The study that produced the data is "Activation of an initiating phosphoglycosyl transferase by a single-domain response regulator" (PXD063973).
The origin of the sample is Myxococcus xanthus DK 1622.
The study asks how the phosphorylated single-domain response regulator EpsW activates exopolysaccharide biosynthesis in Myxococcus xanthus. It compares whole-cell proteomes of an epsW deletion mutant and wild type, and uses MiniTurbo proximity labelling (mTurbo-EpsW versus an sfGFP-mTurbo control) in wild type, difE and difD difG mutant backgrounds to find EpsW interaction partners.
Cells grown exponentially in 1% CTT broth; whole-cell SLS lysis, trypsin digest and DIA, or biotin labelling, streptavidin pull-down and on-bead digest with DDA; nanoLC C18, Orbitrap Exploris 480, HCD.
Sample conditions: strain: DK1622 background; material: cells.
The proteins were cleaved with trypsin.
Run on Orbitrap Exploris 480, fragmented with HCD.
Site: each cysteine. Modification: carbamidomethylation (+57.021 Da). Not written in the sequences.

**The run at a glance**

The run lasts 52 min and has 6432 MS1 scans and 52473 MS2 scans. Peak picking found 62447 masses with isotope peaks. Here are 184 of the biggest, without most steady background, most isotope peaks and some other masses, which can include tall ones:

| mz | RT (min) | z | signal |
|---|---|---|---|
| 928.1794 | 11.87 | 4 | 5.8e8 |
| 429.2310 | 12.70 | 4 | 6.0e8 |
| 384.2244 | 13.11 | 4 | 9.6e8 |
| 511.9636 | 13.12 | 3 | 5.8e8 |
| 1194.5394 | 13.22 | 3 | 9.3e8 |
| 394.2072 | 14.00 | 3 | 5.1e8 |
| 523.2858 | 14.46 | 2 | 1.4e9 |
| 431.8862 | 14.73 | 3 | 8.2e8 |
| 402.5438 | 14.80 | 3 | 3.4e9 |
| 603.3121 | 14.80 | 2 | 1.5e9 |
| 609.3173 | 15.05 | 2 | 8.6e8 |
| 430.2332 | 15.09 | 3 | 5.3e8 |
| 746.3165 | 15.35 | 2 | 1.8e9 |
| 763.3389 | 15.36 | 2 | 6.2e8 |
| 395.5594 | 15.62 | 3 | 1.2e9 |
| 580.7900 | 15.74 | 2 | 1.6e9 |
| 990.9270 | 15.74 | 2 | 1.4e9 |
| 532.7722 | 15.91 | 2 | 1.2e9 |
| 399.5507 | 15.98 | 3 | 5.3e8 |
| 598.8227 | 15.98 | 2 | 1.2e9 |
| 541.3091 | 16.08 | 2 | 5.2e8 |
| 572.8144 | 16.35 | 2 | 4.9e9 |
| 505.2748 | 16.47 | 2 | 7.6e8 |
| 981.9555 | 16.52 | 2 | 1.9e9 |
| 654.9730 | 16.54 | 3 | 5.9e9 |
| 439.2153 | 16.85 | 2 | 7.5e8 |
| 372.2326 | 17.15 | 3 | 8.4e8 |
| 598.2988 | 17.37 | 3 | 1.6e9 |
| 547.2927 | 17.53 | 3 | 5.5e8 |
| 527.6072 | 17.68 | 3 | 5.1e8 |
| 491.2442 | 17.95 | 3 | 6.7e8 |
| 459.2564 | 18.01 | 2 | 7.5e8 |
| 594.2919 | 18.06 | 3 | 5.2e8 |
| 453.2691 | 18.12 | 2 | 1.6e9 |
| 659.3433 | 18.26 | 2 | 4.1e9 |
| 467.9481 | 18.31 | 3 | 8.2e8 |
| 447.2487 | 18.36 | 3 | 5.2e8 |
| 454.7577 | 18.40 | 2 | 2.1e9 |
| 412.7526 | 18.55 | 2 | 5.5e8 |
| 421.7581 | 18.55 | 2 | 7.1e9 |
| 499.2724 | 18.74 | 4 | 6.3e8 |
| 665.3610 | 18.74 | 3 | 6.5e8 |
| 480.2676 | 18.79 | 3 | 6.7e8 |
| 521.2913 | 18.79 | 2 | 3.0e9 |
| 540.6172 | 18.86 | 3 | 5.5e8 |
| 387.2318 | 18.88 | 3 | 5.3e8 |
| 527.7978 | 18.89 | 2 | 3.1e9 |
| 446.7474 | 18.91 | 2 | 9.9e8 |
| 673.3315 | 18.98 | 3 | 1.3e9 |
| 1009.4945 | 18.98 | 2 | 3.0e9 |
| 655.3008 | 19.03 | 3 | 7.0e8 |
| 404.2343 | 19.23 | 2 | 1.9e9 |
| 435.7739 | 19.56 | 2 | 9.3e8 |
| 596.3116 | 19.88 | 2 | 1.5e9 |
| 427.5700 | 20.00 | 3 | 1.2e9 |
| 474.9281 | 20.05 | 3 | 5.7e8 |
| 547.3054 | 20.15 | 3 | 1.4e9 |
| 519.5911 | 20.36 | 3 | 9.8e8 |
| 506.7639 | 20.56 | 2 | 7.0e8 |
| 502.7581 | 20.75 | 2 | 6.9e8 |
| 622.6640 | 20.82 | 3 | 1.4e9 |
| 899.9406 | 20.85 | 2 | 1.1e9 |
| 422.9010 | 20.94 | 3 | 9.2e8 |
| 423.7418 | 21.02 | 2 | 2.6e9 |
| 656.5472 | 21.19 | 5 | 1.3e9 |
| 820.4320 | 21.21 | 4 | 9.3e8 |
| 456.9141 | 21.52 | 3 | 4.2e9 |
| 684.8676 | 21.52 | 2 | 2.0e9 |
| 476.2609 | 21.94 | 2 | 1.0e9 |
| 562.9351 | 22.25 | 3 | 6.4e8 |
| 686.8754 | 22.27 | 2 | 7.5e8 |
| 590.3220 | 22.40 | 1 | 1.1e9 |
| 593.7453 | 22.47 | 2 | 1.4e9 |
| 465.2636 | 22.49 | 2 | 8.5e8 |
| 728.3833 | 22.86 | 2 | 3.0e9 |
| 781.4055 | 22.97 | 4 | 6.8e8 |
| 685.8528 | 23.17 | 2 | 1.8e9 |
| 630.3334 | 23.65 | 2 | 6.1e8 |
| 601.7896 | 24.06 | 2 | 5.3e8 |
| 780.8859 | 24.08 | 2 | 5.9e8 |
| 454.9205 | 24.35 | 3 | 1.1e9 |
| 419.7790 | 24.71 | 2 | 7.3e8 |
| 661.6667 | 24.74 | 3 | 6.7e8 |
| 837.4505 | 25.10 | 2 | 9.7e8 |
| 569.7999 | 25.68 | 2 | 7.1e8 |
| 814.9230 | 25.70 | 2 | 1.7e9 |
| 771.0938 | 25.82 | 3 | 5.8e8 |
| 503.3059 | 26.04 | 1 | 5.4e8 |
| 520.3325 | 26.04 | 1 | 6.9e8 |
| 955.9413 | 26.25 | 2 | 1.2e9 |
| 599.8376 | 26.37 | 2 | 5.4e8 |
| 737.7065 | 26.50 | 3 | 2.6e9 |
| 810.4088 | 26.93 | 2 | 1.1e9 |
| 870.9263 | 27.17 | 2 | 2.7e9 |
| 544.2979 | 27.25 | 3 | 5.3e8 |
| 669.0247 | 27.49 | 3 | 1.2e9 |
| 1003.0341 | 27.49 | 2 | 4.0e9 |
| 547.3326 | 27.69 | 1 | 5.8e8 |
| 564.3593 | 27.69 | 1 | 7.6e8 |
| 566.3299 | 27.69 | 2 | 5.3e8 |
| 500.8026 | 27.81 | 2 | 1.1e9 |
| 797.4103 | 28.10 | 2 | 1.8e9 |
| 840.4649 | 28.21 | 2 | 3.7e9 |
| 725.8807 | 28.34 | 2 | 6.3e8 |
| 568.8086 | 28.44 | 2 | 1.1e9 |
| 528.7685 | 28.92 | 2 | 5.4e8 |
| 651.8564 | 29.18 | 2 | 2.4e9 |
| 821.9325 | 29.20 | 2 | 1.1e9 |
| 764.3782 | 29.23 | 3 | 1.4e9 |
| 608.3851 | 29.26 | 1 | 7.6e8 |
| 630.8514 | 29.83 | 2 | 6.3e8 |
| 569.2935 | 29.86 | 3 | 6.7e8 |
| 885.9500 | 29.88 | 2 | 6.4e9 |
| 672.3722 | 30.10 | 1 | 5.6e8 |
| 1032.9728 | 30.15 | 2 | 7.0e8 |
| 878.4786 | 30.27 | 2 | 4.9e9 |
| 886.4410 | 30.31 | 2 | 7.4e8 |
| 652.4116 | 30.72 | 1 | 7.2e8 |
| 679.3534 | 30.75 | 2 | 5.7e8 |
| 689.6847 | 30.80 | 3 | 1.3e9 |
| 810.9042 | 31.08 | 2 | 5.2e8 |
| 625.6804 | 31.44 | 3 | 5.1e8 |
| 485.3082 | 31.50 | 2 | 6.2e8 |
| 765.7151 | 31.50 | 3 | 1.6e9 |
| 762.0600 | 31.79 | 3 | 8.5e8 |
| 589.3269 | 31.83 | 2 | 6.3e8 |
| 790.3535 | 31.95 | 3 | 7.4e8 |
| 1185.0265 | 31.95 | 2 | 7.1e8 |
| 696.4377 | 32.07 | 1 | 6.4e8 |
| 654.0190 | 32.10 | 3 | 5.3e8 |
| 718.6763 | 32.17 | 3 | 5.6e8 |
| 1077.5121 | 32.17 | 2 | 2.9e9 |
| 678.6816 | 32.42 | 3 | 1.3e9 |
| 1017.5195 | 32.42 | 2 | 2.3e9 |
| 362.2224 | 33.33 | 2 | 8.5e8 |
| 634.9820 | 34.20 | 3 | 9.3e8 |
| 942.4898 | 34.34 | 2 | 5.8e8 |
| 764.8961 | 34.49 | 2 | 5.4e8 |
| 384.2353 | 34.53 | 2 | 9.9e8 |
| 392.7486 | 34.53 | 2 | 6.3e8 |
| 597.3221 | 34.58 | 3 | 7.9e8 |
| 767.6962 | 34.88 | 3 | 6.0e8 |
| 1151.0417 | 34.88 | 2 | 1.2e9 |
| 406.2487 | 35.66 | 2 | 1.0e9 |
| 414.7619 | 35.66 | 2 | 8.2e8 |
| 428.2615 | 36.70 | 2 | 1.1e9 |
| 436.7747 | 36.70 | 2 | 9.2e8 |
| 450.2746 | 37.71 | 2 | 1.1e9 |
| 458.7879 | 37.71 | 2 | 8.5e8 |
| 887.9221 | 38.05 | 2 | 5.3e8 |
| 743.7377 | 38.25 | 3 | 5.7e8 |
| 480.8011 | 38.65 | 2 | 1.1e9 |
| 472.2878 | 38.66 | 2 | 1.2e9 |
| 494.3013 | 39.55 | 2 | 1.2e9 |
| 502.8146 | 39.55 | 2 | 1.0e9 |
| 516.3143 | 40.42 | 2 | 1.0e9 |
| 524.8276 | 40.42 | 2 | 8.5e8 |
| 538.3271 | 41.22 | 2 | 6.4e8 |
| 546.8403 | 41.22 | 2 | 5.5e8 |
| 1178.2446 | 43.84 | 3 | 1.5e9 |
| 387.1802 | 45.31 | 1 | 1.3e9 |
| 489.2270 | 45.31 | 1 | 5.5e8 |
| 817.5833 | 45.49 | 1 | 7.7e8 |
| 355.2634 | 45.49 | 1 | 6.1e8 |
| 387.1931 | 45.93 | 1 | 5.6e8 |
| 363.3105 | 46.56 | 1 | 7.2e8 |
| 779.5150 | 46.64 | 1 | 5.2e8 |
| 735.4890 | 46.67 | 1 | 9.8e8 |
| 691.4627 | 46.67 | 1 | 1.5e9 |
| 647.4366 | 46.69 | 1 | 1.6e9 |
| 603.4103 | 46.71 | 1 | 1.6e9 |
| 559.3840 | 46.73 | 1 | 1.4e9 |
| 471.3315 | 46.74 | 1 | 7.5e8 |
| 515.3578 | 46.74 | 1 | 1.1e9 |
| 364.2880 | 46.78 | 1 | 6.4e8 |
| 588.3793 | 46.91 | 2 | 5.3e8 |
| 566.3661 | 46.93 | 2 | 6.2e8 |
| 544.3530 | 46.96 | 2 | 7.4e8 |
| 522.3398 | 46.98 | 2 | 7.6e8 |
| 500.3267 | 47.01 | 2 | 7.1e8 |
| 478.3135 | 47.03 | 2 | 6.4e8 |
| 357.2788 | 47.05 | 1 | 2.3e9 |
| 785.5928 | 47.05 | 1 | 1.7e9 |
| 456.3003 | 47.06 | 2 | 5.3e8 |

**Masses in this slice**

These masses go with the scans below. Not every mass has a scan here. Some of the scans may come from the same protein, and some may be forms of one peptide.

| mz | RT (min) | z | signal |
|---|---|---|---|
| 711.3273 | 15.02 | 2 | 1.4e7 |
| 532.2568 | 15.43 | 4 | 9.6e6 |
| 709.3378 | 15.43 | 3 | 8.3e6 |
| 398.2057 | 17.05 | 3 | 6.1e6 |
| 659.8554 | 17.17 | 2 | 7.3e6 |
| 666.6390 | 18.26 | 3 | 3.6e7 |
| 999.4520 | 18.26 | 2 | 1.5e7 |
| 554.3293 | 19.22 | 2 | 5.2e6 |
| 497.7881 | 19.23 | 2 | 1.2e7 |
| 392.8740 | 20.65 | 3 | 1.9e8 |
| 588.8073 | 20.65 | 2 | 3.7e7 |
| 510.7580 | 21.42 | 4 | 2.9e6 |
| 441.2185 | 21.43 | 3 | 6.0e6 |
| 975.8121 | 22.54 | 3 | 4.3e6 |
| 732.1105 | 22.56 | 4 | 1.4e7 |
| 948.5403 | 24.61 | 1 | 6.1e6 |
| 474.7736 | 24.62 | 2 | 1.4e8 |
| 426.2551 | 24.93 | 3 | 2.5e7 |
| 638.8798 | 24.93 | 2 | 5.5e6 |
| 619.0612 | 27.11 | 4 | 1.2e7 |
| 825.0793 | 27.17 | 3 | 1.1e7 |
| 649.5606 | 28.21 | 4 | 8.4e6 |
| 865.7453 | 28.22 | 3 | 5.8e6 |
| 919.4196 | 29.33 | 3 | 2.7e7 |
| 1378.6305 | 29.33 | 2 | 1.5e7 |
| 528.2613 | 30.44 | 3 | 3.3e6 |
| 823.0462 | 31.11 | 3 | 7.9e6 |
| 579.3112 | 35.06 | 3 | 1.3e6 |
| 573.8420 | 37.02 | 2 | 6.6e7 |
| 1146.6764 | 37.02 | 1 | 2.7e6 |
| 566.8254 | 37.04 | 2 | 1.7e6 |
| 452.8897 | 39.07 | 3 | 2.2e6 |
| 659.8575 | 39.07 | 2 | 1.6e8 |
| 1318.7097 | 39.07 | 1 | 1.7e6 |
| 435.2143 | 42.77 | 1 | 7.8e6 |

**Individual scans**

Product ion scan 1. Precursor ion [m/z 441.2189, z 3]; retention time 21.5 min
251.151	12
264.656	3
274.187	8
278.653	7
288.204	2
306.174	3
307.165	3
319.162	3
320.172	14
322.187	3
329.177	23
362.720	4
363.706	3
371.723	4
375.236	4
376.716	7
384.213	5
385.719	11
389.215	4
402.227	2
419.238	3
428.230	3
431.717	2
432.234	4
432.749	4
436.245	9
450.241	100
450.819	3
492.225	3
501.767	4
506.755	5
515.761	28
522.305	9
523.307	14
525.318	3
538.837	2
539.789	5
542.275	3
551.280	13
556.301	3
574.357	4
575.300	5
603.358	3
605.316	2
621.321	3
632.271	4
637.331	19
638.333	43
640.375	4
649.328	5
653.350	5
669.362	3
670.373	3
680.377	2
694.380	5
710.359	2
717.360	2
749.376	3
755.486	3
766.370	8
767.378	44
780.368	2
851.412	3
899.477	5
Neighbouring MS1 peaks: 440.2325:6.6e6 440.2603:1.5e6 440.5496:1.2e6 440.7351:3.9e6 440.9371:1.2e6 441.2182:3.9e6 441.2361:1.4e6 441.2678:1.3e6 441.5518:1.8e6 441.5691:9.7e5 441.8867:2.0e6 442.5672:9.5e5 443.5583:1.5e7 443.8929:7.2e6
Assigned peaks: 251.151 b(2) +HI | 322.187 b(3) +A | 419.238 b(4) +P | 556.301 b(5) +H | 278.653 b(5)++ | 329.177 b(6)++ +T | 385.719 b(7)++ +L | 899.477 b(8) +E | 450.241 b(8)++ | 515.761 b(9)++ +M | 551.280 b(10)++ +A | 320.172 b(6)-H2O++ | 376.716 b(7)-H2O++ | 506.755 b(9)-H2O++ | 542.275 b(10)-H2O++
Candidate: HIAPHTLEMAAM (confidence 99%)

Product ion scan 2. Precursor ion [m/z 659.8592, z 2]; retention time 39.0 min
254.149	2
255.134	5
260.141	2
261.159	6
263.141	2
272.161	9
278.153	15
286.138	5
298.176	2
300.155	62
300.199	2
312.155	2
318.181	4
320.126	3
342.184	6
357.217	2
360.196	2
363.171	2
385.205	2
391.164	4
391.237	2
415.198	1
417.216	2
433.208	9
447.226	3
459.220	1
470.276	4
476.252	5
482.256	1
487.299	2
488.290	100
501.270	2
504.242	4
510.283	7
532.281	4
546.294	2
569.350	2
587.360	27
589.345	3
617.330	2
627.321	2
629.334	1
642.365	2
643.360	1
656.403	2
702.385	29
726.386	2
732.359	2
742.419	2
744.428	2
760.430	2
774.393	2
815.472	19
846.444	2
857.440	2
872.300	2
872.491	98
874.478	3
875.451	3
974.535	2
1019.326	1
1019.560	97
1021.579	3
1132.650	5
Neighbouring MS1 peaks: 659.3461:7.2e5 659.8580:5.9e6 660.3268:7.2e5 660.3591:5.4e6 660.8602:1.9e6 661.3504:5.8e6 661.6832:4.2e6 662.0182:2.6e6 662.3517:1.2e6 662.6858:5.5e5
Assigned peaks: 278.153 y(2) +MK | 391.237 y(3) +L | 488.290 y(4) +P | 587.360 y(5) +V | 702.385 y(6) +D | 815.472 y(7) +L | 872.491 y(8) +G | 1019.560 y(9) +F | 510.283 y(9)++ | 1132.650 y(10) +I | 300.155 b(3) +DAI | 447.226 b(4) +F | 504.242 b(5) +G | 617.330 b(6) +L | 732.359 b(7) +D | 260.141 y(2)-H2O | 272.161 a(3) | 476.252 a(5) | 261.159 int(IF) | 286.138 int(GLD) | 312.155 int(DVP) | 318.181 int(IFG) | 342.184 int(PLM) | 385.205 int(GLDV) | 433.208 int(FGLD)
Candidate: DAIFGLDVPLMK (confidence 99%)

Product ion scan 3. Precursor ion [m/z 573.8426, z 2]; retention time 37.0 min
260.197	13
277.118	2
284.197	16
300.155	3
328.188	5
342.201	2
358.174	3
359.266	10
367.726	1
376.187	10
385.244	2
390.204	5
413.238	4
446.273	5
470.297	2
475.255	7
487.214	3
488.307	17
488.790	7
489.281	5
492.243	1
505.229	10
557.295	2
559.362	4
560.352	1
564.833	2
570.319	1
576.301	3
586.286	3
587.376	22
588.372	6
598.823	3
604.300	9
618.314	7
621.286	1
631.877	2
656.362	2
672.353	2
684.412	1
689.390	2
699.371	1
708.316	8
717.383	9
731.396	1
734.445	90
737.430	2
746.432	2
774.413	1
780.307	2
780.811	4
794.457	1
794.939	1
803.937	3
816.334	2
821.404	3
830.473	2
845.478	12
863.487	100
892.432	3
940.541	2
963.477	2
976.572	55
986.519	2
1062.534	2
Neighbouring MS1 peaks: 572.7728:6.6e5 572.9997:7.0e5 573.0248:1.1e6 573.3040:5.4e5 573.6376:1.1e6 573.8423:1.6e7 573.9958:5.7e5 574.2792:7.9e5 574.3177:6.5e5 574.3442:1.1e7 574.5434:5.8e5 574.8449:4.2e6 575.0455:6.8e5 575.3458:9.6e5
Assigned peaks: 260.197 y(2) +LK | 359.266 y(3) +V | 488.307 y(4) +E | 587.376 y(5) +V | 734.445 y(6) +F | 367.726 y(6)++ | 863.487 y(7) +E | 976.572 y(8) +I | 488.790 y(8)++ | 284.197 b(3) +GII | 413.238 b(4) +E | 470.297 y(4)-H2O | 845.478 y(7)-H2O | 385.244 a(4) | 564.833 prec-H2O++ | 277.118 int(EF) | 328.188 int(VEV) | 342.201 int(EVL) | 358.174 int(EFV-H2O) | 376.187 int(EFV) | 390.204 int(IEF) | 475.255 int(FVEV) | 505.229 int(EFVE)
Candidate: GIIEFVEVLK (confidence 99%)
Probably mixed in: SAAVDLVVAAISEESTR (3+), giving 492.243 y(4) | 557.295 b(6) | 621.286 y(5) | 656.362 b(7) | 708.316 y(6) | 821.404 y(7) | 892.432 y(8) | 963.477 y(9)

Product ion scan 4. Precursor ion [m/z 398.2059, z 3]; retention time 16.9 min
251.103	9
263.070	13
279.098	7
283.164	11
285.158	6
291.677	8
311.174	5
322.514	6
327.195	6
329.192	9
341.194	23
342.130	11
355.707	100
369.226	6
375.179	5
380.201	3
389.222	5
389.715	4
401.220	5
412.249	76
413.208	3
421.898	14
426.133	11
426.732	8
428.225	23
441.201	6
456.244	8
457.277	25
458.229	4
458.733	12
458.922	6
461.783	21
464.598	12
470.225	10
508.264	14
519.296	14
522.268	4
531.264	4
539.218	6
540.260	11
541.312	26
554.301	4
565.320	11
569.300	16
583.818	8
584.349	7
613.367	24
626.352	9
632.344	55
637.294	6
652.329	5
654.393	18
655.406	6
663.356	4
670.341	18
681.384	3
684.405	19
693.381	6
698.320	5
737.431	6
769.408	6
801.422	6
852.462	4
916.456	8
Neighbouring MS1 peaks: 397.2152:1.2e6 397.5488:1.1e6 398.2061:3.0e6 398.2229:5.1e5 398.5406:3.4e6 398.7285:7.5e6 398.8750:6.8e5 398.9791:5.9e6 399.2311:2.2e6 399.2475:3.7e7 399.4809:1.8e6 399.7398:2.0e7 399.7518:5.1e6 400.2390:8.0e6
Assigned peaks: 341.194 y(3) +HGK | 428.225 y(4) +S | 541.312 y(5) +L | 654.393 y(6) +I | 801.422 y(7) +M(ox) | 401.220 y(7)++ | 916.456 y(8) +D | 458.733 y(8)++ | 540.260 y(9)++ +Y | 539.218 b(4) | 737.431 y(7)-CH4SO | 852.462 y(8)-CH4SO | 426.732 y(8)-CH4SO++ | 508.264 y(9)-CH4SO++ | 531.264 y(9)-H2O++
Candidate: IYDM(ox)ILSHGK (confidence 99%)

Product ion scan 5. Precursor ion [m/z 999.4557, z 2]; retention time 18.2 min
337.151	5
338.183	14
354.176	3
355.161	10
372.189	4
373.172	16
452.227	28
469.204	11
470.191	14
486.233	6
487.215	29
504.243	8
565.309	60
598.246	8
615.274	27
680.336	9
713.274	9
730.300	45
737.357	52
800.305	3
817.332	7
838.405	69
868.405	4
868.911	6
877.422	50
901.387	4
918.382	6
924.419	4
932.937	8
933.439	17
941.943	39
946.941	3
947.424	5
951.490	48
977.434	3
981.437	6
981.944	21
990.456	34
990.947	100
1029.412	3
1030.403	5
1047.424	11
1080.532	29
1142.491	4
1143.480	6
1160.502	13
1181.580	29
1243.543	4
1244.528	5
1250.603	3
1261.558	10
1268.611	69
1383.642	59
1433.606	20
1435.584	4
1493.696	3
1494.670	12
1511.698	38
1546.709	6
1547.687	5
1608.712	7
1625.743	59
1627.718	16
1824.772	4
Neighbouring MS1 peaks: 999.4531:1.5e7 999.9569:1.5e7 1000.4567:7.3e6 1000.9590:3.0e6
Assigned peaks: 338.183 y(2) +YR | 452.227 y(3) +N | 565.309 y(4) +I | 680.336 y(5) +D | 737.357 y(6) +G | 838.405 y(7) +T | 951.490 y(8) +L | 1080.532 y(9) +E | 1181.580 y(10) +T | 1268.611 y(11) +S | 1383.642 y(12) +D | 1511.698 y(13) +Q | 1625.743 y(14) +N | 877.422 y(15)++ +K | 941.943 y(16)++ +E | 373.172 b(3) +DEK | 487.215 b(4) +N | 615.274 b(5) +Q | 730.300 b(6) +D | 817.332 b(7) +S | 918.382 b(8) +T | 1047.424 b(9) +E | 1160.502 b(10) +L | 1261.558 b(11) +T | 1433.606 b(13) +GD | 1250.603 y(11)-H2O | 1493.696 y(13)-H2O | 1494.670 y(13)-NH3 | 1608.712 y(14)-NH3 | 868.911 y(15)-NH3++ | 932.937 y(16)-H2O++ | 355.161 b(3)-H2O | 469.204 b(4)-H2O | 470.191 b(4)-NH3 | 598.246 b(5)-NH3 | 713.274 b(6)-NH3 | 800.305 b(7)-NH3 | 1029.412 b(9)-H2O | 1030.403 b(9)-NH3 | 1142.491 b(10)-H2O | 1143.480 b(10)-NH3 | 1243.543 b(11)-H2O | 1244.528 b(11)-NH3 | 990.456 prec-H2O++ | 990.947 prec-NH3++ | 354.176 int(EKN-H2O) | 372.189 int(EKN) | 486.233 int(KNQD) | 933.439 y(16)-H2O++ 13C
Candidate: DEKNQDSTELTGDINYR (confidence 99%)

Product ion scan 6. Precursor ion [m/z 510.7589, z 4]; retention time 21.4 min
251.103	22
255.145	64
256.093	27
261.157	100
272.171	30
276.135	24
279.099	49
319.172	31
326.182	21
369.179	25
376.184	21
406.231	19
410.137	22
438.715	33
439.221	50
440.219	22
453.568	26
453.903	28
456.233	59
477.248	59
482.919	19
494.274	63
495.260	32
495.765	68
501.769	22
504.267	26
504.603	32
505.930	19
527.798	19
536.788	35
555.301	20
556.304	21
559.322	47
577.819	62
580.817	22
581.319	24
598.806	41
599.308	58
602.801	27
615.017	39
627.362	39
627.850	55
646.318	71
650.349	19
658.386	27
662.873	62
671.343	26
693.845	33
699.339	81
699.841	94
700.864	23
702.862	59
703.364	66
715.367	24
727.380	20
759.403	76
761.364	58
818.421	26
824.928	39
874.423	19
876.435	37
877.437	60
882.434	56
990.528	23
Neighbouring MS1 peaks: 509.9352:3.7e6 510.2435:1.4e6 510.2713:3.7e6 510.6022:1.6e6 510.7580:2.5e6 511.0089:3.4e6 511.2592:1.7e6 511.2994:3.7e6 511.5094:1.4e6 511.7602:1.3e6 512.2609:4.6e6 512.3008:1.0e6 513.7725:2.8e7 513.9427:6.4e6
Assigned peaks: 261.157 y(2) +NK | 376.184 y(3) +D | 882.434 y(7) | 602.801 y(10)++ +HGK | 646.318 y(11)++ +S | 702.862 y(12)++ +L | 759.403 y(13)++ +I | 824.928 y(14)++ +M | 818.421 b(7)-H2O | 410.137 int(YDM) | 703.364 y(12)++ 13C
Candidate: IYDMILSHGKTEYIDNK (confidence 99%)

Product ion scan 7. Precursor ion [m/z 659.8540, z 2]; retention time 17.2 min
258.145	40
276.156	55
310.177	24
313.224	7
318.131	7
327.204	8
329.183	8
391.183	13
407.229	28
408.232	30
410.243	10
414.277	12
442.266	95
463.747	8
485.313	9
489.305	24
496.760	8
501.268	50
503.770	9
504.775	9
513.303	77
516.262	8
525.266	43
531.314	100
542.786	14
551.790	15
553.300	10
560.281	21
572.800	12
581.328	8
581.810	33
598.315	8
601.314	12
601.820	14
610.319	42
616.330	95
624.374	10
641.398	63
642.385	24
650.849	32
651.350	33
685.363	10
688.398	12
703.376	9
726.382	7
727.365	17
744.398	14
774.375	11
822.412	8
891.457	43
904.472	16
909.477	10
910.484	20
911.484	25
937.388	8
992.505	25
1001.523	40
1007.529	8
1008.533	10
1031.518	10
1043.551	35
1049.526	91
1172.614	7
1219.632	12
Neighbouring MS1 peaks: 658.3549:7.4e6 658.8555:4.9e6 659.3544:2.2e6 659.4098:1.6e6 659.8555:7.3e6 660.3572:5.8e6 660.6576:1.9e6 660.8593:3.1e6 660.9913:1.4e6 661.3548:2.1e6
Assigned peaks: 276.156 y(2) +EK | 391.183 y(3) +D | 616.330 y(5) +PK | 891.457 y(7) +FQ | 992.505 y(8) +T | 496.760 y(8)++ | 1049.526 y(9) +G | 525.266 y(9)++ | 581.810 y(10)++ +I | 1219.632 y(11) +G | 610.319 y(11)++ | 327.204 b(4) | 703.376 b(7) +TFQ | 1043.551 b(10) +PKD | 258.145 y(2)-H2O | 501.268 y(4)-H2O | 598.315 y(5)-H2O | 726.382 y(6)-H2O | 727.365 y(6)-NH3 | 1031.518 y(9)-H2O | 516.262 y(9)-H2O++ | 572.800 y(10)-H2O++ | 601.314 y(11)-H2O++ | 410.243 b(5)-H2O | 685.363 b(7)-H2O | 650.849 prec-H2O++ | 329.183 int(GIGT) | 601.820 y(11)-H2O++ 13C | 651.350 prec-H2O++ 13C
Candidate: VGIGTFQPKDEK (confidence 99%)

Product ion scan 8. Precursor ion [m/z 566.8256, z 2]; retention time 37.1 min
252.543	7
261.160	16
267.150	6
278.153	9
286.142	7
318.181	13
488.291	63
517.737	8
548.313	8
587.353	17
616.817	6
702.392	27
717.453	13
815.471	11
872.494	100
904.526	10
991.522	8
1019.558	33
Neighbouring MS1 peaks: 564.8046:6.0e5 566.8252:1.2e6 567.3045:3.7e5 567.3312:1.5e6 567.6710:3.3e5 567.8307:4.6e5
Against scan 2, this peptide measures about 186.07 Da lighter. Recurring here: that scan's y(2), y(4), y(5), y(6), y(7), y(8) and y(9). Shifted by that mass: scan 2's b(4) to 261.160 (b(2) here), b(5) to 318.181 (b(3) here).
Assigned peaks: 278.153 y(2) +MK | 488.291 y(4) +PL | 587.353 y(5) +V | 702.392 y(6) +D | 815.471 y(7) +L | 872.494 y(8) +G | 1019.558 y(9) +F | 261.160 b(2) +IF | 318.181 b(3) +G | 286.142 int(GLD)
Candidate: IFGLDVPLMK (confidence 99%)

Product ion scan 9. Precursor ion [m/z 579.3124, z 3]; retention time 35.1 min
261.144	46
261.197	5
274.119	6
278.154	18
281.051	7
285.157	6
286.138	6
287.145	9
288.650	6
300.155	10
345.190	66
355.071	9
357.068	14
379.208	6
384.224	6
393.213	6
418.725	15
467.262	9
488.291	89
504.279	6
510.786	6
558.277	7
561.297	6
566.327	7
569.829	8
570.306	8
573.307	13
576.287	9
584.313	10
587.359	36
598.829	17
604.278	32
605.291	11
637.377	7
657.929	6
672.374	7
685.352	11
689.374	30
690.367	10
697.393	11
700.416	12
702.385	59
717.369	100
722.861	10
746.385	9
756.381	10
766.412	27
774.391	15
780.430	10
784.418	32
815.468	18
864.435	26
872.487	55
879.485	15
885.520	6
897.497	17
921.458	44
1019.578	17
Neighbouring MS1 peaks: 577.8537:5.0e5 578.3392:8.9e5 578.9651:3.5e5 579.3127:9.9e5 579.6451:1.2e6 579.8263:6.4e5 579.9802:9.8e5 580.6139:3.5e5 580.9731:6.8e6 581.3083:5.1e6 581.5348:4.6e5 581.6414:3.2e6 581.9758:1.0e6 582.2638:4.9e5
Relative to scan 2, this peptide measures about 417.21 Da heavier. Shared peaks include scan 2's y(2), y(4), y(5), y(6), y(7) and y(8). Shifted by that mass: scan 2's b(3) to 717.369 (b(7) here), b(4) to 864.435 (b(8) here), b(5) to 921.458 (b(9) here).
Assigned peaks: 278.154 y(2) +MK | 488.291 y(4) +PL | 587.359 y(5) +V | 702.385 y(6) +D | 815.468 y(7) +L | 872.487 y(8) +G | 766.412 y(14)++ | 604.278 b(6) | 717.369 b(7) +I | 864.435 b(8) +F | 921.458 b(9) +G | 685.352 y(6)-NH3 | 576.287 a(6) | 689.374 a(7) | 573.307 prec-H2O+++ | 286.138 int(GLD) | 300.155 int(DAI)
Candidate: FGGRDAIFGLDVPLMK (confidence 99%)

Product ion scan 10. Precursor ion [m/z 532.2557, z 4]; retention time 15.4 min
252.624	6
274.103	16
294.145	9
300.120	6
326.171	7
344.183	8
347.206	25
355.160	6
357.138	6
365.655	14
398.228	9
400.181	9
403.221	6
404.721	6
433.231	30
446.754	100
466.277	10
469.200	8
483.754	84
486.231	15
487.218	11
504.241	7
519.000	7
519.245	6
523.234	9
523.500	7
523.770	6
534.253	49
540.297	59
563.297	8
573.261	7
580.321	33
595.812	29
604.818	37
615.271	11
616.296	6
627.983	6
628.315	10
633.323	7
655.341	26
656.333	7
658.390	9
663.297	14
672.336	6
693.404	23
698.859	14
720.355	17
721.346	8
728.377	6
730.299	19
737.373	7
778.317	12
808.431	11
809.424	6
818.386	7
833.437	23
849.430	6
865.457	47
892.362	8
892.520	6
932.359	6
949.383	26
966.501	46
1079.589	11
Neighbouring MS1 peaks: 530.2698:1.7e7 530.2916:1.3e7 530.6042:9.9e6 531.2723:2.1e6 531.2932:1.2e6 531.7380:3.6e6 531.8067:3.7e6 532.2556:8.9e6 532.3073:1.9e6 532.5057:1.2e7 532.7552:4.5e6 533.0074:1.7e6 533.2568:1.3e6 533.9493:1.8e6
Relative to scan 5, the neutral mass is about 128.10 Da heavier. Recurring here: that scan's b(4), b(5) and b(6). Moved by the same mass: that scan's y(2) to 466.277 (y(3) here), y(3) to 580.321 (y(4) here), y(4) to 693.404 (y(5) here), y(5) to 808.431 (y(6) here), y(6) to 865.457 (y(7) here).
Assigned peaks: 466.277 y(3) +YRK | 580.321 y(4) +N | 693.404 y(5) +I | 347.206 y(5)++ | 808.431 y(6) +D | 404.721 y(6)++ | 865.457 y(7) +G | 433.231 y(7)++ | 966.501 y(8) +T | 483.754 y(8)++ | 1079.589 y(9) +L | 540.297 y(9)++ | 604.818 y(10)++ +E | 655.341 y(11)++ +T | 698.859 y(12)++ +S | 627.983 y(16)+++ | 487.218 b(4) | 615.271 b(5) +Q | 730.299 b(6) +D | 365.655 b(6)++ | 563.297 y(4)-NH3 | 595.812 y(10)-H2O++ | 355.160 b(3)-H2O | 469.200 b(4)-H2O | 357.138 b(6)-NH3++ | 274.103 int(TGD) | 326.171 int(TEL-H2O) | 344.183 int(TEL) | 486.231 int(KNQD) | 628.315 y(16)+++ 13C
Candidate: DEKNQDSTELTGDINYRK (confidence 99%)
Probably mixed in: LGNDEPMMR (2+), giving 400.181 b(4) | 534.253 y(4) | 663.297 y(5) | 892.362 y(7) | 949.383 y(8)

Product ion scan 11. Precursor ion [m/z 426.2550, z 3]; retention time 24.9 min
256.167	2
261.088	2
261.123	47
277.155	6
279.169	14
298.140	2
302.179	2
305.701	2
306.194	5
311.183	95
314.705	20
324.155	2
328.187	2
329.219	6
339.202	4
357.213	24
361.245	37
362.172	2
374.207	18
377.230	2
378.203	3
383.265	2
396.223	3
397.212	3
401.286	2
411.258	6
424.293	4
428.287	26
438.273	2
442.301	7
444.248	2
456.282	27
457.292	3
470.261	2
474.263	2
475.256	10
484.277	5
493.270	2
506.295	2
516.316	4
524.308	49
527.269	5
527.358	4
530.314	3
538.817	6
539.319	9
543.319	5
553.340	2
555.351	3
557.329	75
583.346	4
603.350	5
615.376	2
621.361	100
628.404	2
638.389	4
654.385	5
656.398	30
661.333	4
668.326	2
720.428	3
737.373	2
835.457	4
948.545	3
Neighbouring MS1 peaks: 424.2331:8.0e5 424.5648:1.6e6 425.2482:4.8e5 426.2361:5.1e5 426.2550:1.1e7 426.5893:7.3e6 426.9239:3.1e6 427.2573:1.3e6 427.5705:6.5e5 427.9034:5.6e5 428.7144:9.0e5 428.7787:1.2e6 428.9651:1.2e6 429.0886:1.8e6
Assigned peaks: 361.245 y(3) +ITK | 524.308 y(4) +Y | 621.361 y(5) +P | 311.183 y(5)++ | 720.428 y(6) +V | 835.457 y(7) +D | 948.545 y(8) +I | 538.817 y(9)++ +K | 329.219 b(3) +TVK | 442.301 b(4) +I | 557.329 b(5) +D | 279.169 b(5)++ | 656.398 b(6) +V | 377.230 b(7)++ +P | 506.295 y(4)-H2O | 603.350 y(5)-H2O | 302.179 y(5)-H2O++ | 424.293 b(4)-H2O | 539.319 b(5)-H2O | 638.389 b(6)-H2O | 628.404 a(6) | 261.123 int(PY) | 277.155 int(YI) | 328.187 int(IDV) | 357.213 int(KID) | 374.207 int(PYI) | 378.203 int(YIT) | 456.282 int(VKID) | 475.256 int(PYIT)
Candidate: TVKIDVPYITK (confidence 99%)

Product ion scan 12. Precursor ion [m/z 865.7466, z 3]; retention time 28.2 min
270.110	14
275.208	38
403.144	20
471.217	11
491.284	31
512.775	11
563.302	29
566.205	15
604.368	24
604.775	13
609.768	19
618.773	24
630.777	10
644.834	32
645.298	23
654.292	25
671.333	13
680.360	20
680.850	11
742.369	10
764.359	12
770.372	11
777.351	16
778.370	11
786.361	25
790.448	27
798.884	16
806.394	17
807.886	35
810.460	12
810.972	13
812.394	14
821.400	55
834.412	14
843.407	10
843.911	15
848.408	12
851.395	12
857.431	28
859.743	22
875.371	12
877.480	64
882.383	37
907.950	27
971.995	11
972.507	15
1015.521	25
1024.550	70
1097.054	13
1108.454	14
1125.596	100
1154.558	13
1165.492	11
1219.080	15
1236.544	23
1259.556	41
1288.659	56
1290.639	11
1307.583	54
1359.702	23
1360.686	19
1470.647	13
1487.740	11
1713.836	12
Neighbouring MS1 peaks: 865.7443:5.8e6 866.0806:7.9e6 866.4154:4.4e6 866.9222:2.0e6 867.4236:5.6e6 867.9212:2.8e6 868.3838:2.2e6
Assigned peaks: 275.208 y(2) +KK | 491.284 y(4) +TD | 604.368 y(5) +L | 790.448 y(6) +W | 877.480 y(7) +S | 1024.550 y(8) +F | 512.775 y(8)++ | 1125.596 y(9) +T | 563.302 y(9)++ | 1288.659 y(10) +Y | 644.834 y(10)++ | 1359.702 y(11) +A | 680.360 y(11)++ | 1487.740 y(13) +GA | 1713.836 y(15) +PE | 857.431 y(15)++ | 907.950 y(16)++ +T | 971.995 y(17)++ +K | 1015.521 y(18)++ +S | 1097.054 y(19)++ +Y | 1154.558 y(20)++ +D | 1219.080 y(21)++ +E | 403.144 b(4) | 566.205 b(5) +Y | 882.383 b(8) +SKT | 1165.492 b(11) +PEG | 1236.544 b(12) +A | 618.773 b(12)++ | 1307.583 b(13) +A | 654.292 b(13)++ | 1470.647 b(14) +Y | 786.361 b(15)++ +T | 671.333 y(11)-H2O++ | 848.408 y(15)-H2O++ | 270.110 b(3)-H2O | 609.768 b(12)-H2O++ | 645.298 b(13)-H2O++ | 777.351 b(15)-H2O++ | 859.743 prec-H2O+++
Candidate: GTEDYSKTPEGAAYTFSWLTDKK (confidence 99%)

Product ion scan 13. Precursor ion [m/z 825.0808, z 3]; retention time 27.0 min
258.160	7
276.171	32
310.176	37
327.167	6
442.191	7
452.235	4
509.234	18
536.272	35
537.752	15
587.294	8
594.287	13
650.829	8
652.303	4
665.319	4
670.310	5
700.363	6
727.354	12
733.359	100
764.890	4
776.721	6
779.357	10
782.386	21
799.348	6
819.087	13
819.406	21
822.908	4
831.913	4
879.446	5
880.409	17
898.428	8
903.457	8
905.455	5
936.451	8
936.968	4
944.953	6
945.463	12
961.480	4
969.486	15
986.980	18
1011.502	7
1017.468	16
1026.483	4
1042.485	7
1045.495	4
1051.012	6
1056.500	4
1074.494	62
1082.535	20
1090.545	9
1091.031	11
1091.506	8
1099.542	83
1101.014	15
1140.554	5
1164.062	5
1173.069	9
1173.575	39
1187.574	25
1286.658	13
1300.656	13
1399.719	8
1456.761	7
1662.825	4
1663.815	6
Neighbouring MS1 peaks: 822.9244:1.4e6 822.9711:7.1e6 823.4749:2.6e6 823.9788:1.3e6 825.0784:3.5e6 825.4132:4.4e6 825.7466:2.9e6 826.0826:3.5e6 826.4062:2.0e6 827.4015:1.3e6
Assigned peaks: 310.176 y(2) +YK | 536.272 y(4) +PE | 665.319 y(5) +E | 779.357 y(6) +N | 880.409 y(7) +T | 1017.468 y(8) +H | 509.234 y(8)++ | 1187.574 y(10) +LG | 594.287 y(10)++ | 1300.656 y(11) +I | 650.829 y(11)++ | 700.363 y(12)++ +V | 764.890 y(13)++ +E | 936.451 y(16)++ +DID | 986.980 y(17)++ +T | 1051.012 y(18)++ +Q | 1099.542 y(19)++ +P | 733.359 y(19)+++ | 1173.069 y(20)++ +F | 782.386 y(20)+++ | 276.171 b(2) +KF | 945.463 b(8) | 1074.494 b(9) +E | 537.752 b(9)++ | 1173.575 b(10) +V | 587.294 b(10)++ | 1286.658 b(11) +I | 1399.719 b(12) +L | 1456.761 b(13) +G | 969.486 b(17)++ | 1082.535 b(19)++ +PE | 1164.062 b(20)++ +Y | 1042.485 y(18)-NH3++ | 1090.545 y(19)-H2O++ | 1091.031 y(19)-NH3++ | 258.160 b(2)-H2O | 1056.500 b(9)-H2O | 819.087 prec-H2O+++ | 819.406 prec-NH3+++ | 327.167 int(PQT) | 442.191 int(PQTD)
Candidate: KFPQTDIDEVILGHTNEPEYK (confidence 99%)

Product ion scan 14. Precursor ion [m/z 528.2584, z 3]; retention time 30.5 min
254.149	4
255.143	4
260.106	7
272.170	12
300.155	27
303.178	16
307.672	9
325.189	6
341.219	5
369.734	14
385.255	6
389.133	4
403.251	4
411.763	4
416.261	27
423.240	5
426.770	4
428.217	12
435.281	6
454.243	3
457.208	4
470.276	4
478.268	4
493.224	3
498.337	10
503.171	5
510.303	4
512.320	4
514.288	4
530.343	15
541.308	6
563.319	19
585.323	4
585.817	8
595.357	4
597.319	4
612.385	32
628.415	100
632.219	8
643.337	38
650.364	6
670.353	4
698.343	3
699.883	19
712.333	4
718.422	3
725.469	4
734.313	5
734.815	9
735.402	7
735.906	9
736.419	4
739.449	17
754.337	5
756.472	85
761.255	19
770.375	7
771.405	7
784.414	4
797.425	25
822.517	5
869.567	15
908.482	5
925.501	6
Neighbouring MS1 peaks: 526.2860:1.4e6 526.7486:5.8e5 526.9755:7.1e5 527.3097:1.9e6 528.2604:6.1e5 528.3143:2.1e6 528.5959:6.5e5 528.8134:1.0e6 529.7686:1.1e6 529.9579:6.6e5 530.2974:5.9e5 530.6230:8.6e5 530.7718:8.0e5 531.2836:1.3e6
Assigned peaks: 272.170 y(2) +PR | 385.255 y(3) +I | 498.337 y(4) +L | 612.385 y(5) +N | 725.469 y(6) +L | 822.517 y(7) +P | 411.763 y(7)++ | 389.133 b(3) +CPM | 503.171 b(4) +N | 632.219 b(5) +E | 761.255 b(6) +E | 255.143 y(2)-NH3 | 595.357 y(5)-NH3 | 403.251 y(7)-NH3++
Candidate: CPMNEEPLNLIPR (confidence 90%)

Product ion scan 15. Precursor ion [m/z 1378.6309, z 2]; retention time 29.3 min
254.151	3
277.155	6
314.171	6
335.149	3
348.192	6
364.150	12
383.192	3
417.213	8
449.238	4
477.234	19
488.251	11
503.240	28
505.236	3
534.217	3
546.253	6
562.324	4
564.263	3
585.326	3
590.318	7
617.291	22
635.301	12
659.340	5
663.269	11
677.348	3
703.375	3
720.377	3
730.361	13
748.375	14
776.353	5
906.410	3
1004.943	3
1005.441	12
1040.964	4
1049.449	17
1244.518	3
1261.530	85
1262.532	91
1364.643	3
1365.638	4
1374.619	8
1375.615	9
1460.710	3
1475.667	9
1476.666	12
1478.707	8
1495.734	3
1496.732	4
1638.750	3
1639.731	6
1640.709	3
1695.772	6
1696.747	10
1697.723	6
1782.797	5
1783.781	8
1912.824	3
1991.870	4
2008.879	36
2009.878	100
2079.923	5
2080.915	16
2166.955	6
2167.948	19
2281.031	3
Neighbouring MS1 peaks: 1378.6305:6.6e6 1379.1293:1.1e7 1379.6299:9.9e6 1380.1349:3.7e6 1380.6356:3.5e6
Assigned peaks: 335.149 y(2) +CR | 503.240 y(4) +PA | 663.269 y(5) +C | 776.353 y(6) +L | 1049.449 y(9) +GSE | 1261.530 y(11) +PD | 1374.619 y(12) +I | 1475.667 y(13) +T | 1782.797 y(16) +SGY | 2008.879 y(18) +PE | 1004.943 y(18)++ | 2079.923 y(19) +A | 2166.955 y(20) +S | 277.155 b(2) +IY | 348.192 b(3) +A | 477.234 b(4) +E | 590.318 b(5) +L | 677.348 b(6) +S | 1495.734 b(14) | 659.340 b(6)-H2O | 1364.643 b(13)-H2O | 449.238 a(4) | 562.324 a(5) | 314.171 int(AEL) | 364.150 int(YAE) | 383.192 int(IPDG) | 534.217 int(PESGY) | 1262.532 y(11) 13C | 1375.615 y(12) 13C | 1476.666 y(13) 13C | 1496.732 b(14) 13C
Candidate: IYAELSAPESGYTIPDGSELCPACR (confidence 99%)

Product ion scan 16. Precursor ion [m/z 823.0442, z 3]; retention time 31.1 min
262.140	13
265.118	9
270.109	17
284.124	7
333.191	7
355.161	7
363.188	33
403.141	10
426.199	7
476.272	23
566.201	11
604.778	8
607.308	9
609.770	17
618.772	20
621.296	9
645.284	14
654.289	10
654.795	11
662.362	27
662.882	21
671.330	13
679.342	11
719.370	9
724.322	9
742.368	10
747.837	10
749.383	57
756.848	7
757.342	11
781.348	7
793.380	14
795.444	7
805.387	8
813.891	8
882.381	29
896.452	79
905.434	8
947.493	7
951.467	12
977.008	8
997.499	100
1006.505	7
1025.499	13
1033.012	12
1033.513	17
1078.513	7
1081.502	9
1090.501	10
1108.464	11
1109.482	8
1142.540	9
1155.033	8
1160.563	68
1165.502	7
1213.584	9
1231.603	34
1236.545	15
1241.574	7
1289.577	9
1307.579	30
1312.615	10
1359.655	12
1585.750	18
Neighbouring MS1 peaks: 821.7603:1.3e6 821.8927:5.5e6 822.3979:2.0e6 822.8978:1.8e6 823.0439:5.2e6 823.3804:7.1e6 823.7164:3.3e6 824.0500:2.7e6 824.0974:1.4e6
Against scan 12, the neutral mass is about 128.11 Da lighter. Recurring here: that scan's b(4), b(5), b(8), b(11), b(12), b(12)++, b(13) and b(13)++. Shifted by that mass: scan 12's y(5) to 476.272 (y(4) here), y(7) to 749.383 (y(6) here), y(8) to 896.452 (y(7) here), y(9) to 997.499 (y(8) here), y(10) to 1160.563 (y(9) here).
Assigned peaks: 262.140 y(2) +DK | 363.188 y(3) +T | 476.272 y(4) +L | 749.383 y(6) +SW | 896.452 y(7) +F | 997.499 y(8) +T | 1160.563 y(9) +Y | 1231.603 y(10) +A | 1359.655 y(12) +GA | 1585.750 y(14) +PE | 793.380 y(14)++ | 951.467 y(17)++ +SKT | 1033.012 y(18)++ +Y | 1090.501 y(19)++ +D | 1155.033 y(20)++ +E | 403.141 b(4) | 566.201 b(5) +Y | 781.348 b(7) +SK | 882.381 b(8) +T | 1108.464 b(10) +PE | 1165.502 b(11) +G | 1236.545 b(12) +A | 618.772 b(12)++ | 1307.579 b(13) +A | 654.289 b(13)++ | 1142.540 y(9)-H2O | 1213.584 y(10)-H2O | 607.308 y(10)-H2O++ | 671.330 y(12)-H2O++ | 1081.502 y(19)-H2O++ | 270.109 b(3)-H2O | 609.770 b(12)-H2O++ | 1289.577 b(13)-H2O | 645.284 b(13)-H2O++ | 265.118 int(YT) | 284.124 int(PEG) | 355.161 int(PEGA) | 426.199 int(PEGAA) | 654.795 b(13)++ 13C | 1033.513 y(18)++ 13C
Candidate: GTEDYSKTPEGAAYTFSWLTDK (confidence 99%)

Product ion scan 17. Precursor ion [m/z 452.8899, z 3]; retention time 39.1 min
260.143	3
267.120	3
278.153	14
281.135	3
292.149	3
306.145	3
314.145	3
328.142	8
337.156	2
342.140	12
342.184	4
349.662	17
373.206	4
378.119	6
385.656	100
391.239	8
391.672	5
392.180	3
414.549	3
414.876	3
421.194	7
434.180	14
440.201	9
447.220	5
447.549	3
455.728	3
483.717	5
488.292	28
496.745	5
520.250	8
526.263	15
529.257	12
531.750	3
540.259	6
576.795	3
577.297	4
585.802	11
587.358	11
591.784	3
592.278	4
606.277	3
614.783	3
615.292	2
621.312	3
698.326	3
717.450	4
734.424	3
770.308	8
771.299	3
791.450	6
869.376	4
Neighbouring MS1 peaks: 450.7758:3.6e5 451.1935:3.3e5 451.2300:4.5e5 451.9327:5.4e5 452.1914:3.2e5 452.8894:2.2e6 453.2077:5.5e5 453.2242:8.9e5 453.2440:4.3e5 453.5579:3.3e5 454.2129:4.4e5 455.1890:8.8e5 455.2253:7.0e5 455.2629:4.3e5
Against scan 2, the neutral mass is about 37.94 Da heavier. Shared peaks include that scan's b(4), y(2), y(3), y(4) and y(5). Shifted by that mass, divided by the ion's charge: that scan's b(7) to 770.308, y(9)++ to 529.257.
Assigned peaks: 278.153 y(2) +MK | 391.239 y(3) +L | 488.292 y(4) +P | 587.358 y(5) +V | 455.728 y(8)++ +GLD(ca) | 529.257 y(9)++ +F | 585.802 y(10)++ +I | 621.312 y(11)++ +A | 414.549 y(11)+++ | 447.220 b(4) | 770.308 b(7) +GLD(ca) | 869.376 b(8) +V | 260.143 y(2)-H2O | 520.250 y(9)-H2O++ | 576.795 y(10)-H2O++ | 342.184 int(PLM)
Candidate: DAIFGLDVPLMK and a calcium ion in place of two protons (+37.947 Da), position not fixed by the fragments (confidence 90%)

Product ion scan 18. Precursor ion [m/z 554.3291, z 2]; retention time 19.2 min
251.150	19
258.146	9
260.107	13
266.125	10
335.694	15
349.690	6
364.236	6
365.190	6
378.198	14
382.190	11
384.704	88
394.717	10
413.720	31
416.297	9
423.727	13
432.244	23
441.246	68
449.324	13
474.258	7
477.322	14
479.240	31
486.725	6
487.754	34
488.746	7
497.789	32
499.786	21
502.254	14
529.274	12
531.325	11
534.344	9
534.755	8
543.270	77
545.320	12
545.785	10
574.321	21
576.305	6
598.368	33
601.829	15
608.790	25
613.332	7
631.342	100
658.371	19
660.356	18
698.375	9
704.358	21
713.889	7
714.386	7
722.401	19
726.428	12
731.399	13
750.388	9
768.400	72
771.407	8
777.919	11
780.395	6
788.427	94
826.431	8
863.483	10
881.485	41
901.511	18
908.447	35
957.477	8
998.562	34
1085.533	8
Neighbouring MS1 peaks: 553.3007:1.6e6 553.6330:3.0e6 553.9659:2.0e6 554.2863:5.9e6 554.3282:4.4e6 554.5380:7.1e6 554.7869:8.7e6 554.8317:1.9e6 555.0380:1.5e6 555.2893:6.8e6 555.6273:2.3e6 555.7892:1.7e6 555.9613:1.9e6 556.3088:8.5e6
Assigned peaks: 378.198 y(4) | 574.321 y(6) +PV | 631.342 y(7) +G | 768.400 y(8) +H | 384.704 y(8)++ | 881.485 y(9) +L | 441.246 y(9)++ | 497.789 y(10)++ +L | 477.322 b(4) | 534.344 b(5) +G | 613.332 y(7)-H2O | 750.388 y(8)-H2O | 863.483 y(9)-H2O | 432.244 y(9)-H2O++ | 449.324 a(4) | 545.320 prec-H2O++ | 364.236 int(LLH)
Candidate: ILLHGPVGSSK (confidence 99%)

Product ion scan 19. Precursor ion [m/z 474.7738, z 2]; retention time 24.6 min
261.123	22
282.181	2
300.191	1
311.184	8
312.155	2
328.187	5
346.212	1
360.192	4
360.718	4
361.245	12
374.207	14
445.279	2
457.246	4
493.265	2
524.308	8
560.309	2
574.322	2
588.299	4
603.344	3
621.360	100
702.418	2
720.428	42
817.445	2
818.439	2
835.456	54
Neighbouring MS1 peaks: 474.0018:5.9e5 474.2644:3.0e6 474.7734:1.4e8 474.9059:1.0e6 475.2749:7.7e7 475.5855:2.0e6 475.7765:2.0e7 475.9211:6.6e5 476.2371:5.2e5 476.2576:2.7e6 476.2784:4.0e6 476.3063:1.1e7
Against scan 11, this peptide measures about 328.21 Da lighter. The peaks in common include scan 11's y(3), y(4), y(5), y(5)++, y(6) and y(7). Moved by the same mass: scan 11's b(6) to 328.187 (b(3) here).
Assigned peaks: 361.245 y(3) +ITK | 524.308 y(4) +Y | 621.360 y(5) +P | 311.184 y(5)++ | 720.428 y(6) +V | 360.718 y(6)++ | 835.456 y(7) +D | 328.187 b(3) +IDV | 588.299 b(5) +PY | 603.344 y(5)-H2O | 702.418 y(6)-H2O | 817.445 y(7)-H2O | 300.191 a(3) | 560.309 a(5) | 261.123 int(PY) | 312.155 int(DVP) | 360.192 int(VPY) | 374.207 int(PYI)
Candidate: IDVPYITK (confidence 99%)

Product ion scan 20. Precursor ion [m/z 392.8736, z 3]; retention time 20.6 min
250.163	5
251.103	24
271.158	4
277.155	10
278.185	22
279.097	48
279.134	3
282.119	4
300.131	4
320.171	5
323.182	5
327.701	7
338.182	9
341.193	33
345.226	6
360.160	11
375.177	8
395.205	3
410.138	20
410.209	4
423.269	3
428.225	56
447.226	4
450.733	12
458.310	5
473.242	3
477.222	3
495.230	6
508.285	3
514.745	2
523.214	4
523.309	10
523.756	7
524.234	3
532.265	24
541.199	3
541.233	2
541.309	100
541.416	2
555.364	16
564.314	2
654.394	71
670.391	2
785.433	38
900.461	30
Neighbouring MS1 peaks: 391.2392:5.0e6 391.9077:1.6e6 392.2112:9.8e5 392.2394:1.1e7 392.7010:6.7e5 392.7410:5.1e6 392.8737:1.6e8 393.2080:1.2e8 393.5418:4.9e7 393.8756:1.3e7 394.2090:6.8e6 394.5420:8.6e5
Relative to scan 4, the neutral mass is about 16.00 Da lighter. The peaks in common include scan 4's y(3), y(4), y(5) and y(6). Shifted by that mass, divided by the ion's charge: that scan's y(7) to 785.433, y(8) to 900.461, y(8)++ to 450.733, y(9)++ to 532.265.
Assigned peaks: 341.193 y(3) +HGK | 428.225 y(4) +S | 541.309 y(5) +L | 271.158 y(5)++ | 654.394 y(6) +I | 327.701 y(6)++ | 785.433 y(7) +M | 900.461 y(8) +D | 450.733 y(8)++ | 532.265 y(9)++ +Y | 277.155 b(2) +IY | 323.182 y(3)-H2O | 523.756 y(9)-NH3++ | 251.103 int(YD-CO) | 279.097 int(YD) | 282.119 int(SHG) | 320.171 int(LSH-H2O) | 338.182 int(LSH) | 360.160 int(DMI) | 395.205 int(LSHG) | 410.138 int(YDM) | 473.242 int(DMIL)
Candidate: IYDMILSHGK (confidence 99%)

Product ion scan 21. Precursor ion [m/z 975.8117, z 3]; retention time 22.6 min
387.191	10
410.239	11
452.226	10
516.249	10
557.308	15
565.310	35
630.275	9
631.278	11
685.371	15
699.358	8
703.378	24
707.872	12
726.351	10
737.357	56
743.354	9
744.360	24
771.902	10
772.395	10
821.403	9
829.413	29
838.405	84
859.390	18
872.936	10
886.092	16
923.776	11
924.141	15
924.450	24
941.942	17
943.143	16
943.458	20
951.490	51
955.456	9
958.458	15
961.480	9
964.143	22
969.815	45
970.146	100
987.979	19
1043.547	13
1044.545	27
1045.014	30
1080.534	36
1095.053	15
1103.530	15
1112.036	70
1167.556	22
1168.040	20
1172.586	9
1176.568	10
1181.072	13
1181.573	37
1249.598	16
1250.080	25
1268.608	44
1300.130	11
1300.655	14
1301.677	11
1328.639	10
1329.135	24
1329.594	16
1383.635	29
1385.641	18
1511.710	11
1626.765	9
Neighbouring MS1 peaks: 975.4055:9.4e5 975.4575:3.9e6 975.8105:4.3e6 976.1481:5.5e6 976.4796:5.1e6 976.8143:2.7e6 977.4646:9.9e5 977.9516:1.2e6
Relative to scan 5, the neutral mass is about 927.52 Da heavier. The peaks in common include that scan's y(7), y(8), y(9), y(10), y(11), y(12), y(13) and y(16)++.
Assigned peaks: 452.226 y(3) +NYR | 565.310 y(4) +I | 737.357 y(6) +GD | 838.405 y(7) +T | 951.490 y(8) +L | 1080.534 y(9) +E | 1181.573 y(10) +T | 1268.608 y(11) +S | 1383.635 y(12) +D | 1511.710 y(13) +Q | 941.942 y(16)++ +EKN | 1112.036 y(19)++ +PKD | 1249.598 y(21)++ +FQ | 1300.130 y(22)++ +T | 1328.639 y(23)++ +G | 886.092 y(23)+++ | 703.378 b(7) | 1043.547 b(10) +PKD | 1172.586 b(11) +E | 707.872 b(13)++ +KN | 771.902 b(14)++ +Q | 829.413 b(15)++ +D | 872.936 b(16)++ +S | 987.979 b(18)++ +TE | 1095.053 b(20)++ +LT | 1181.072 b(22)++ +GD | 1103.530 y(19)-NH3++ | 1167.556 y(20)-NH3++ | 410.239 b(5)-H2O | 557.308 b(6)-H2O | 685.371 b(7)-H2O | 699.358 b(13)-NH3++ | 969.815 prec-H2O+++ | 970.146 prec-NH3+++ | 387.191 int(LTGD) | 1329.135 y(23)++ 13C
Candidate: VGIGTFQPKDEKNQDSTELTGDINYR (confidence 99%)

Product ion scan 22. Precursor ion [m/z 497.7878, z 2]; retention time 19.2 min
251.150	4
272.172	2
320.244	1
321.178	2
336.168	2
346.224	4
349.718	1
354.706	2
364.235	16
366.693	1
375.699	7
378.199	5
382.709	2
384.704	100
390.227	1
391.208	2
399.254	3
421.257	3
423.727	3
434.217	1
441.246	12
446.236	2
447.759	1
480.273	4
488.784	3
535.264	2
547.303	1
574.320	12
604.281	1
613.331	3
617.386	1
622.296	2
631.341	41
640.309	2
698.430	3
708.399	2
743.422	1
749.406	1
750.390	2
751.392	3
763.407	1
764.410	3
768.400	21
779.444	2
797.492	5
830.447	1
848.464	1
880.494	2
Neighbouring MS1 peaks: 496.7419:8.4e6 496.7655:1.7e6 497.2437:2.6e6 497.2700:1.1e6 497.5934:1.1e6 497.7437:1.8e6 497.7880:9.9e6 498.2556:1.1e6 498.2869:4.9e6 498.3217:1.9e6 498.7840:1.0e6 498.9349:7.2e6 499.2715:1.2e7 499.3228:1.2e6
Relative to scan 18, the neutral mass is about 113.08 Da lighter. The two peak together, so the shorter may have broken off the longer in the ion source. The peaks in common include scan 18's y(4), y(6), y(7), y(8), y(8)++ and y(9)++. Moved by the same mass: scan 18's b(4) to 364.235 (b(3) here), b(5) to 421.257 (b(4) here).
Assigned peaks: 321.178 y(3) +SSK | 378.199 y(4) +G | 574.320 y(6) +PV | 631.341 y(7) +G | 768.400 y(8) +H | 384.704 y(8)++ | 441.246 y(9)++ +L | 364.235 b(3) +LLH | 421.257 b(4) +G | 848.464 b(9) | 613.331 y(7)-H2O | 750.390 y(8)-H2O | 375.699 y(8)-H2O++ | 346.224 b(3)-H2O | 743.422 b(8)-H2O | 830.447 b(9)-H2O | 488.784 prec-H2O++ | 251.150 int(LH) | 391.208 int(HGPV)
Candidate: LLHGPVGSSK (confidence 99%)

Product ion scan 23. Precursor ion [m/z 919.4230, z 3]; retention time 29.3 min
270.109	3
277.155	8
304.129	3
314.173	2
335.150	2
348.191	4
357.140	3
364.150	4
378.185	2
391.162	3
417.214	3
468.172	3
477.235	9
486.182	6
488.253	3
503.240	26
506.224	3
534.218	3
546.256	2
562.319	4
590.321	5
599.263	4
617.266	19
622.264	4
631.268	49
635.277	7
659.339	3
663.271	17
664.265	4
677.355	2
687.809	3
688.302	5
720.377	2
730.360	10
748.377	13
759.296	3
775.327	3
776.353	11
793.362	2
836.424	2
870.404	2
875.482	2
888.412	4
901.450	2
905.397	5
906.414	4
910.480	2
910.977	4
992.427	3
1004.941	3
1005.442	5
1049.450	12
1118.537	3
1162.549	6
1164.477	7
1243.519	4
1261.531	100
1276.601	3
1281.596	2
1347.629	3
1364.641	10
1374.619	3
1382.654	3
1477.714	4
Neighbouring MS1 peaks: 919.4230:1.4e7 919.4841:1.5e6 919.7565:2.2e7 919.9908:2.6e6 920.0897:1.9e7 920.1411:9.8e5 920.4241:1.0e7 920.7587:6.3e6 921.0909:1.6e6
The same neutral mass as scan 15, in a different charge state and at about the same time. Shared peaks include scan 15's y(2), y(4), y(5), y(6), y(9), y(11), y(12) and y(18)++.
Assigned peaks: 335.150 y(2) +CR | 503.240 y(4) +PA | 663.271 y(5) +C | 776.353 y(6) +L | 905.397 y(7) +E | 992.427 y(8) +S | 1049.450 y(9) +G | 1164.477 y(10) +D | 1261.531 y(11) +P | 631.268 y(11)++ | 1374.619 y(12) +I | 687.809 y(12)++ | 1004.941 y(18)++ | 277.155 b(2) +IY | 348.191 b(3) +A | 477.235 b(4) +E | 590.321 b(5) +L | 677.355 b(6) +S | 1118.537 b(11) | 1281.596 b(12) +Y | 1382.654 b(13) +T | 1243.519 y(11)-H2O | 622.264 y(11)-H2O++ | 659.339 b(6)-H2O | 1364.641 b(13)-H2O | 1477.714 b(14)-H2O | 270.109 int(PDG) | 314.173 int(AEL) | 357.140 int(PDGS) | 364.150 int(YAE) | 486.182 int(PDGSE) | 534.218 int(PESGY) | 1005.442 y(18)++ 13C
Candidate: IYAELSAPESGYTIPDGSELCPACR (confidence 99%)
Probably mixed in: MVFLANPDNPTGTAFSR (2+), giving 378.185 b(3) | 836.424 y(8) | 1162.549 y(11) | 1347.629 y(13)

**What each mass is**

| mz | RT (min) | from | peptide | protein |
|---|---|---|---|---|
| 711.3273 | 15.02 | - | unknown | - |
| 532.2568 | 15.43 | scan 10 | DEKNQDSTELTGDINYRK | prkA |
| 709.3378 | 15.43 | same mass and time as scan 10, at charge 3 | DEKNQDSTELTGDINYRK | prkA |
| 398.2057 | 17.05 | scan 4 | IYDM(ox)ILSHGK | prkA |
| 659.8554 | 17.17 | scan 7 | VGIGTFQPKDEK | prkA |
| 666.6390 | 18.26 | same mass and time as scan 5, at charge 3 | DEKNQDSTELTGDINYR | prkA |
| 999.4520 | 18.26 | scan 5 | DEKNQDSTELTGDINYR | prkA |
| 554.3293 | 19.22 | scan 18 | ILLHGPVGSSK | prkA |
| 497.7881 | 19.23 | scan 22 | LLHGPVGSSK | prkA |
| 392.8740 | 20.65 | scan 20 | IYDMILSHGK | prkA |
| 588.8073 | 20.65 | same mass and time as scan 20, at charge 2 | IYDMILSHGK | prkA |
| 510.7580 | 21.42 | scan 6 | IYDMILSHGKTEYIDNK | prkA |
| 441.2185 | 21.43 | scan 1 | HIAPHTLEMAAM | prkA |
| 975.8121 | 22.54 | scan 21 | VGIGTFQPKDEKNQDSTELTGDINYR | prkA |
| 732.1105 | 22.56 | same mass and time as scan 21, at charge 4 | VGIGTFQPKDEKNQDSTELTGDINYR | prkA |
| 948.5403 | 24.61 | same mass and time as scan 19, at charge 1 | IDVPYITK | prkA |
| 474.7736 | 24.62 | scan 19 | IDVPYITK | prkA |
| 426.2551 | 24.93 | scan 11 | TVKIDVPYITK | prkA |
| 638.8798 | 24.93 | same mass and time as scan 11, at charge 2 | TVKIDVPYITK | prkA |
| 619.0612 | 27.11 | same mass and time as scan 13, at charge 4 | KFPQTDIDEVILGHTNEPEYK | prkA |
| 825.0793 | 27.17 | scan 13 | KFPQTDIDEVILGHTNEPEYK | prkA |
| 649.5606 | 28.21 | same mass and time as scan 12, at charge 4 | GTEDYSKTPEGAAYTFSWLTDKK | prkA |
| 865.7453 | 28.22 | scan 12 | GTEDYSKTPEGAAYTFSWLTDKK | prkA |
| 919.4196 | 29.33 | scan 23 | IYAELSAPESGYTIPDGSELCPACR | prkA |
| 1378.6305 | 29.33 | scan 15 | IYAELSAPESGYTIPDGSELCPACR | prkA |
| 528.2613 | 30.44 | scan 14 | CPMNEEPLNLIPR | prkA |
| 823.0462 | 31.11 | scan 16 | GTEDYSKTPEGAAYTFSWLTDK | prkA |
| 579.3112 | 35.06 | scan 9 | FGGRDAIFGLDVPLMK | prkA |
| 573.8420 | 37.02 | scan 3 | GIIEFVEVLK | prkA |
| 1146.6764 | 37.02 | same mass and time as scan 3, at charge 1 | GIIEFVEVLK | prkA |
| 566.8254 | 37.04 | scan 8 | IFGLDVPLMK | prkA |
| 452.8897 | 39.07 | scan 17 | DAIFGLDVPLMK with a calcium ion in place of two protons (+37.947 Da) (unlocalised) | prkA |
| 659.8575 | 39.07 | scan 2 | DAIFGLDVPLMK | prkA |
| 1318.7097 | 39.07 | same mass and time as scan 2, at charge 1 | DAIFGLDVPLMK | prkA |
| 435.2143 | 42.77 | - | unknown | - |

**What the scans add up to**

- Scans 1, 2, 3, 4, 5, 6, 7, 8, 9, 10, 11, 12, 13, 14, 15, 16, 17, 18, 19, 20, 21, 22 and 23: 20 peptides of PrkA protein (prkA, Q1D060). These scans cover residues 52-68, 82-97, 116-126, 136-158, 171-183, 189-213, 247-273, 298-307, 329-349, 364-374 and 395-406 of its 687 residues.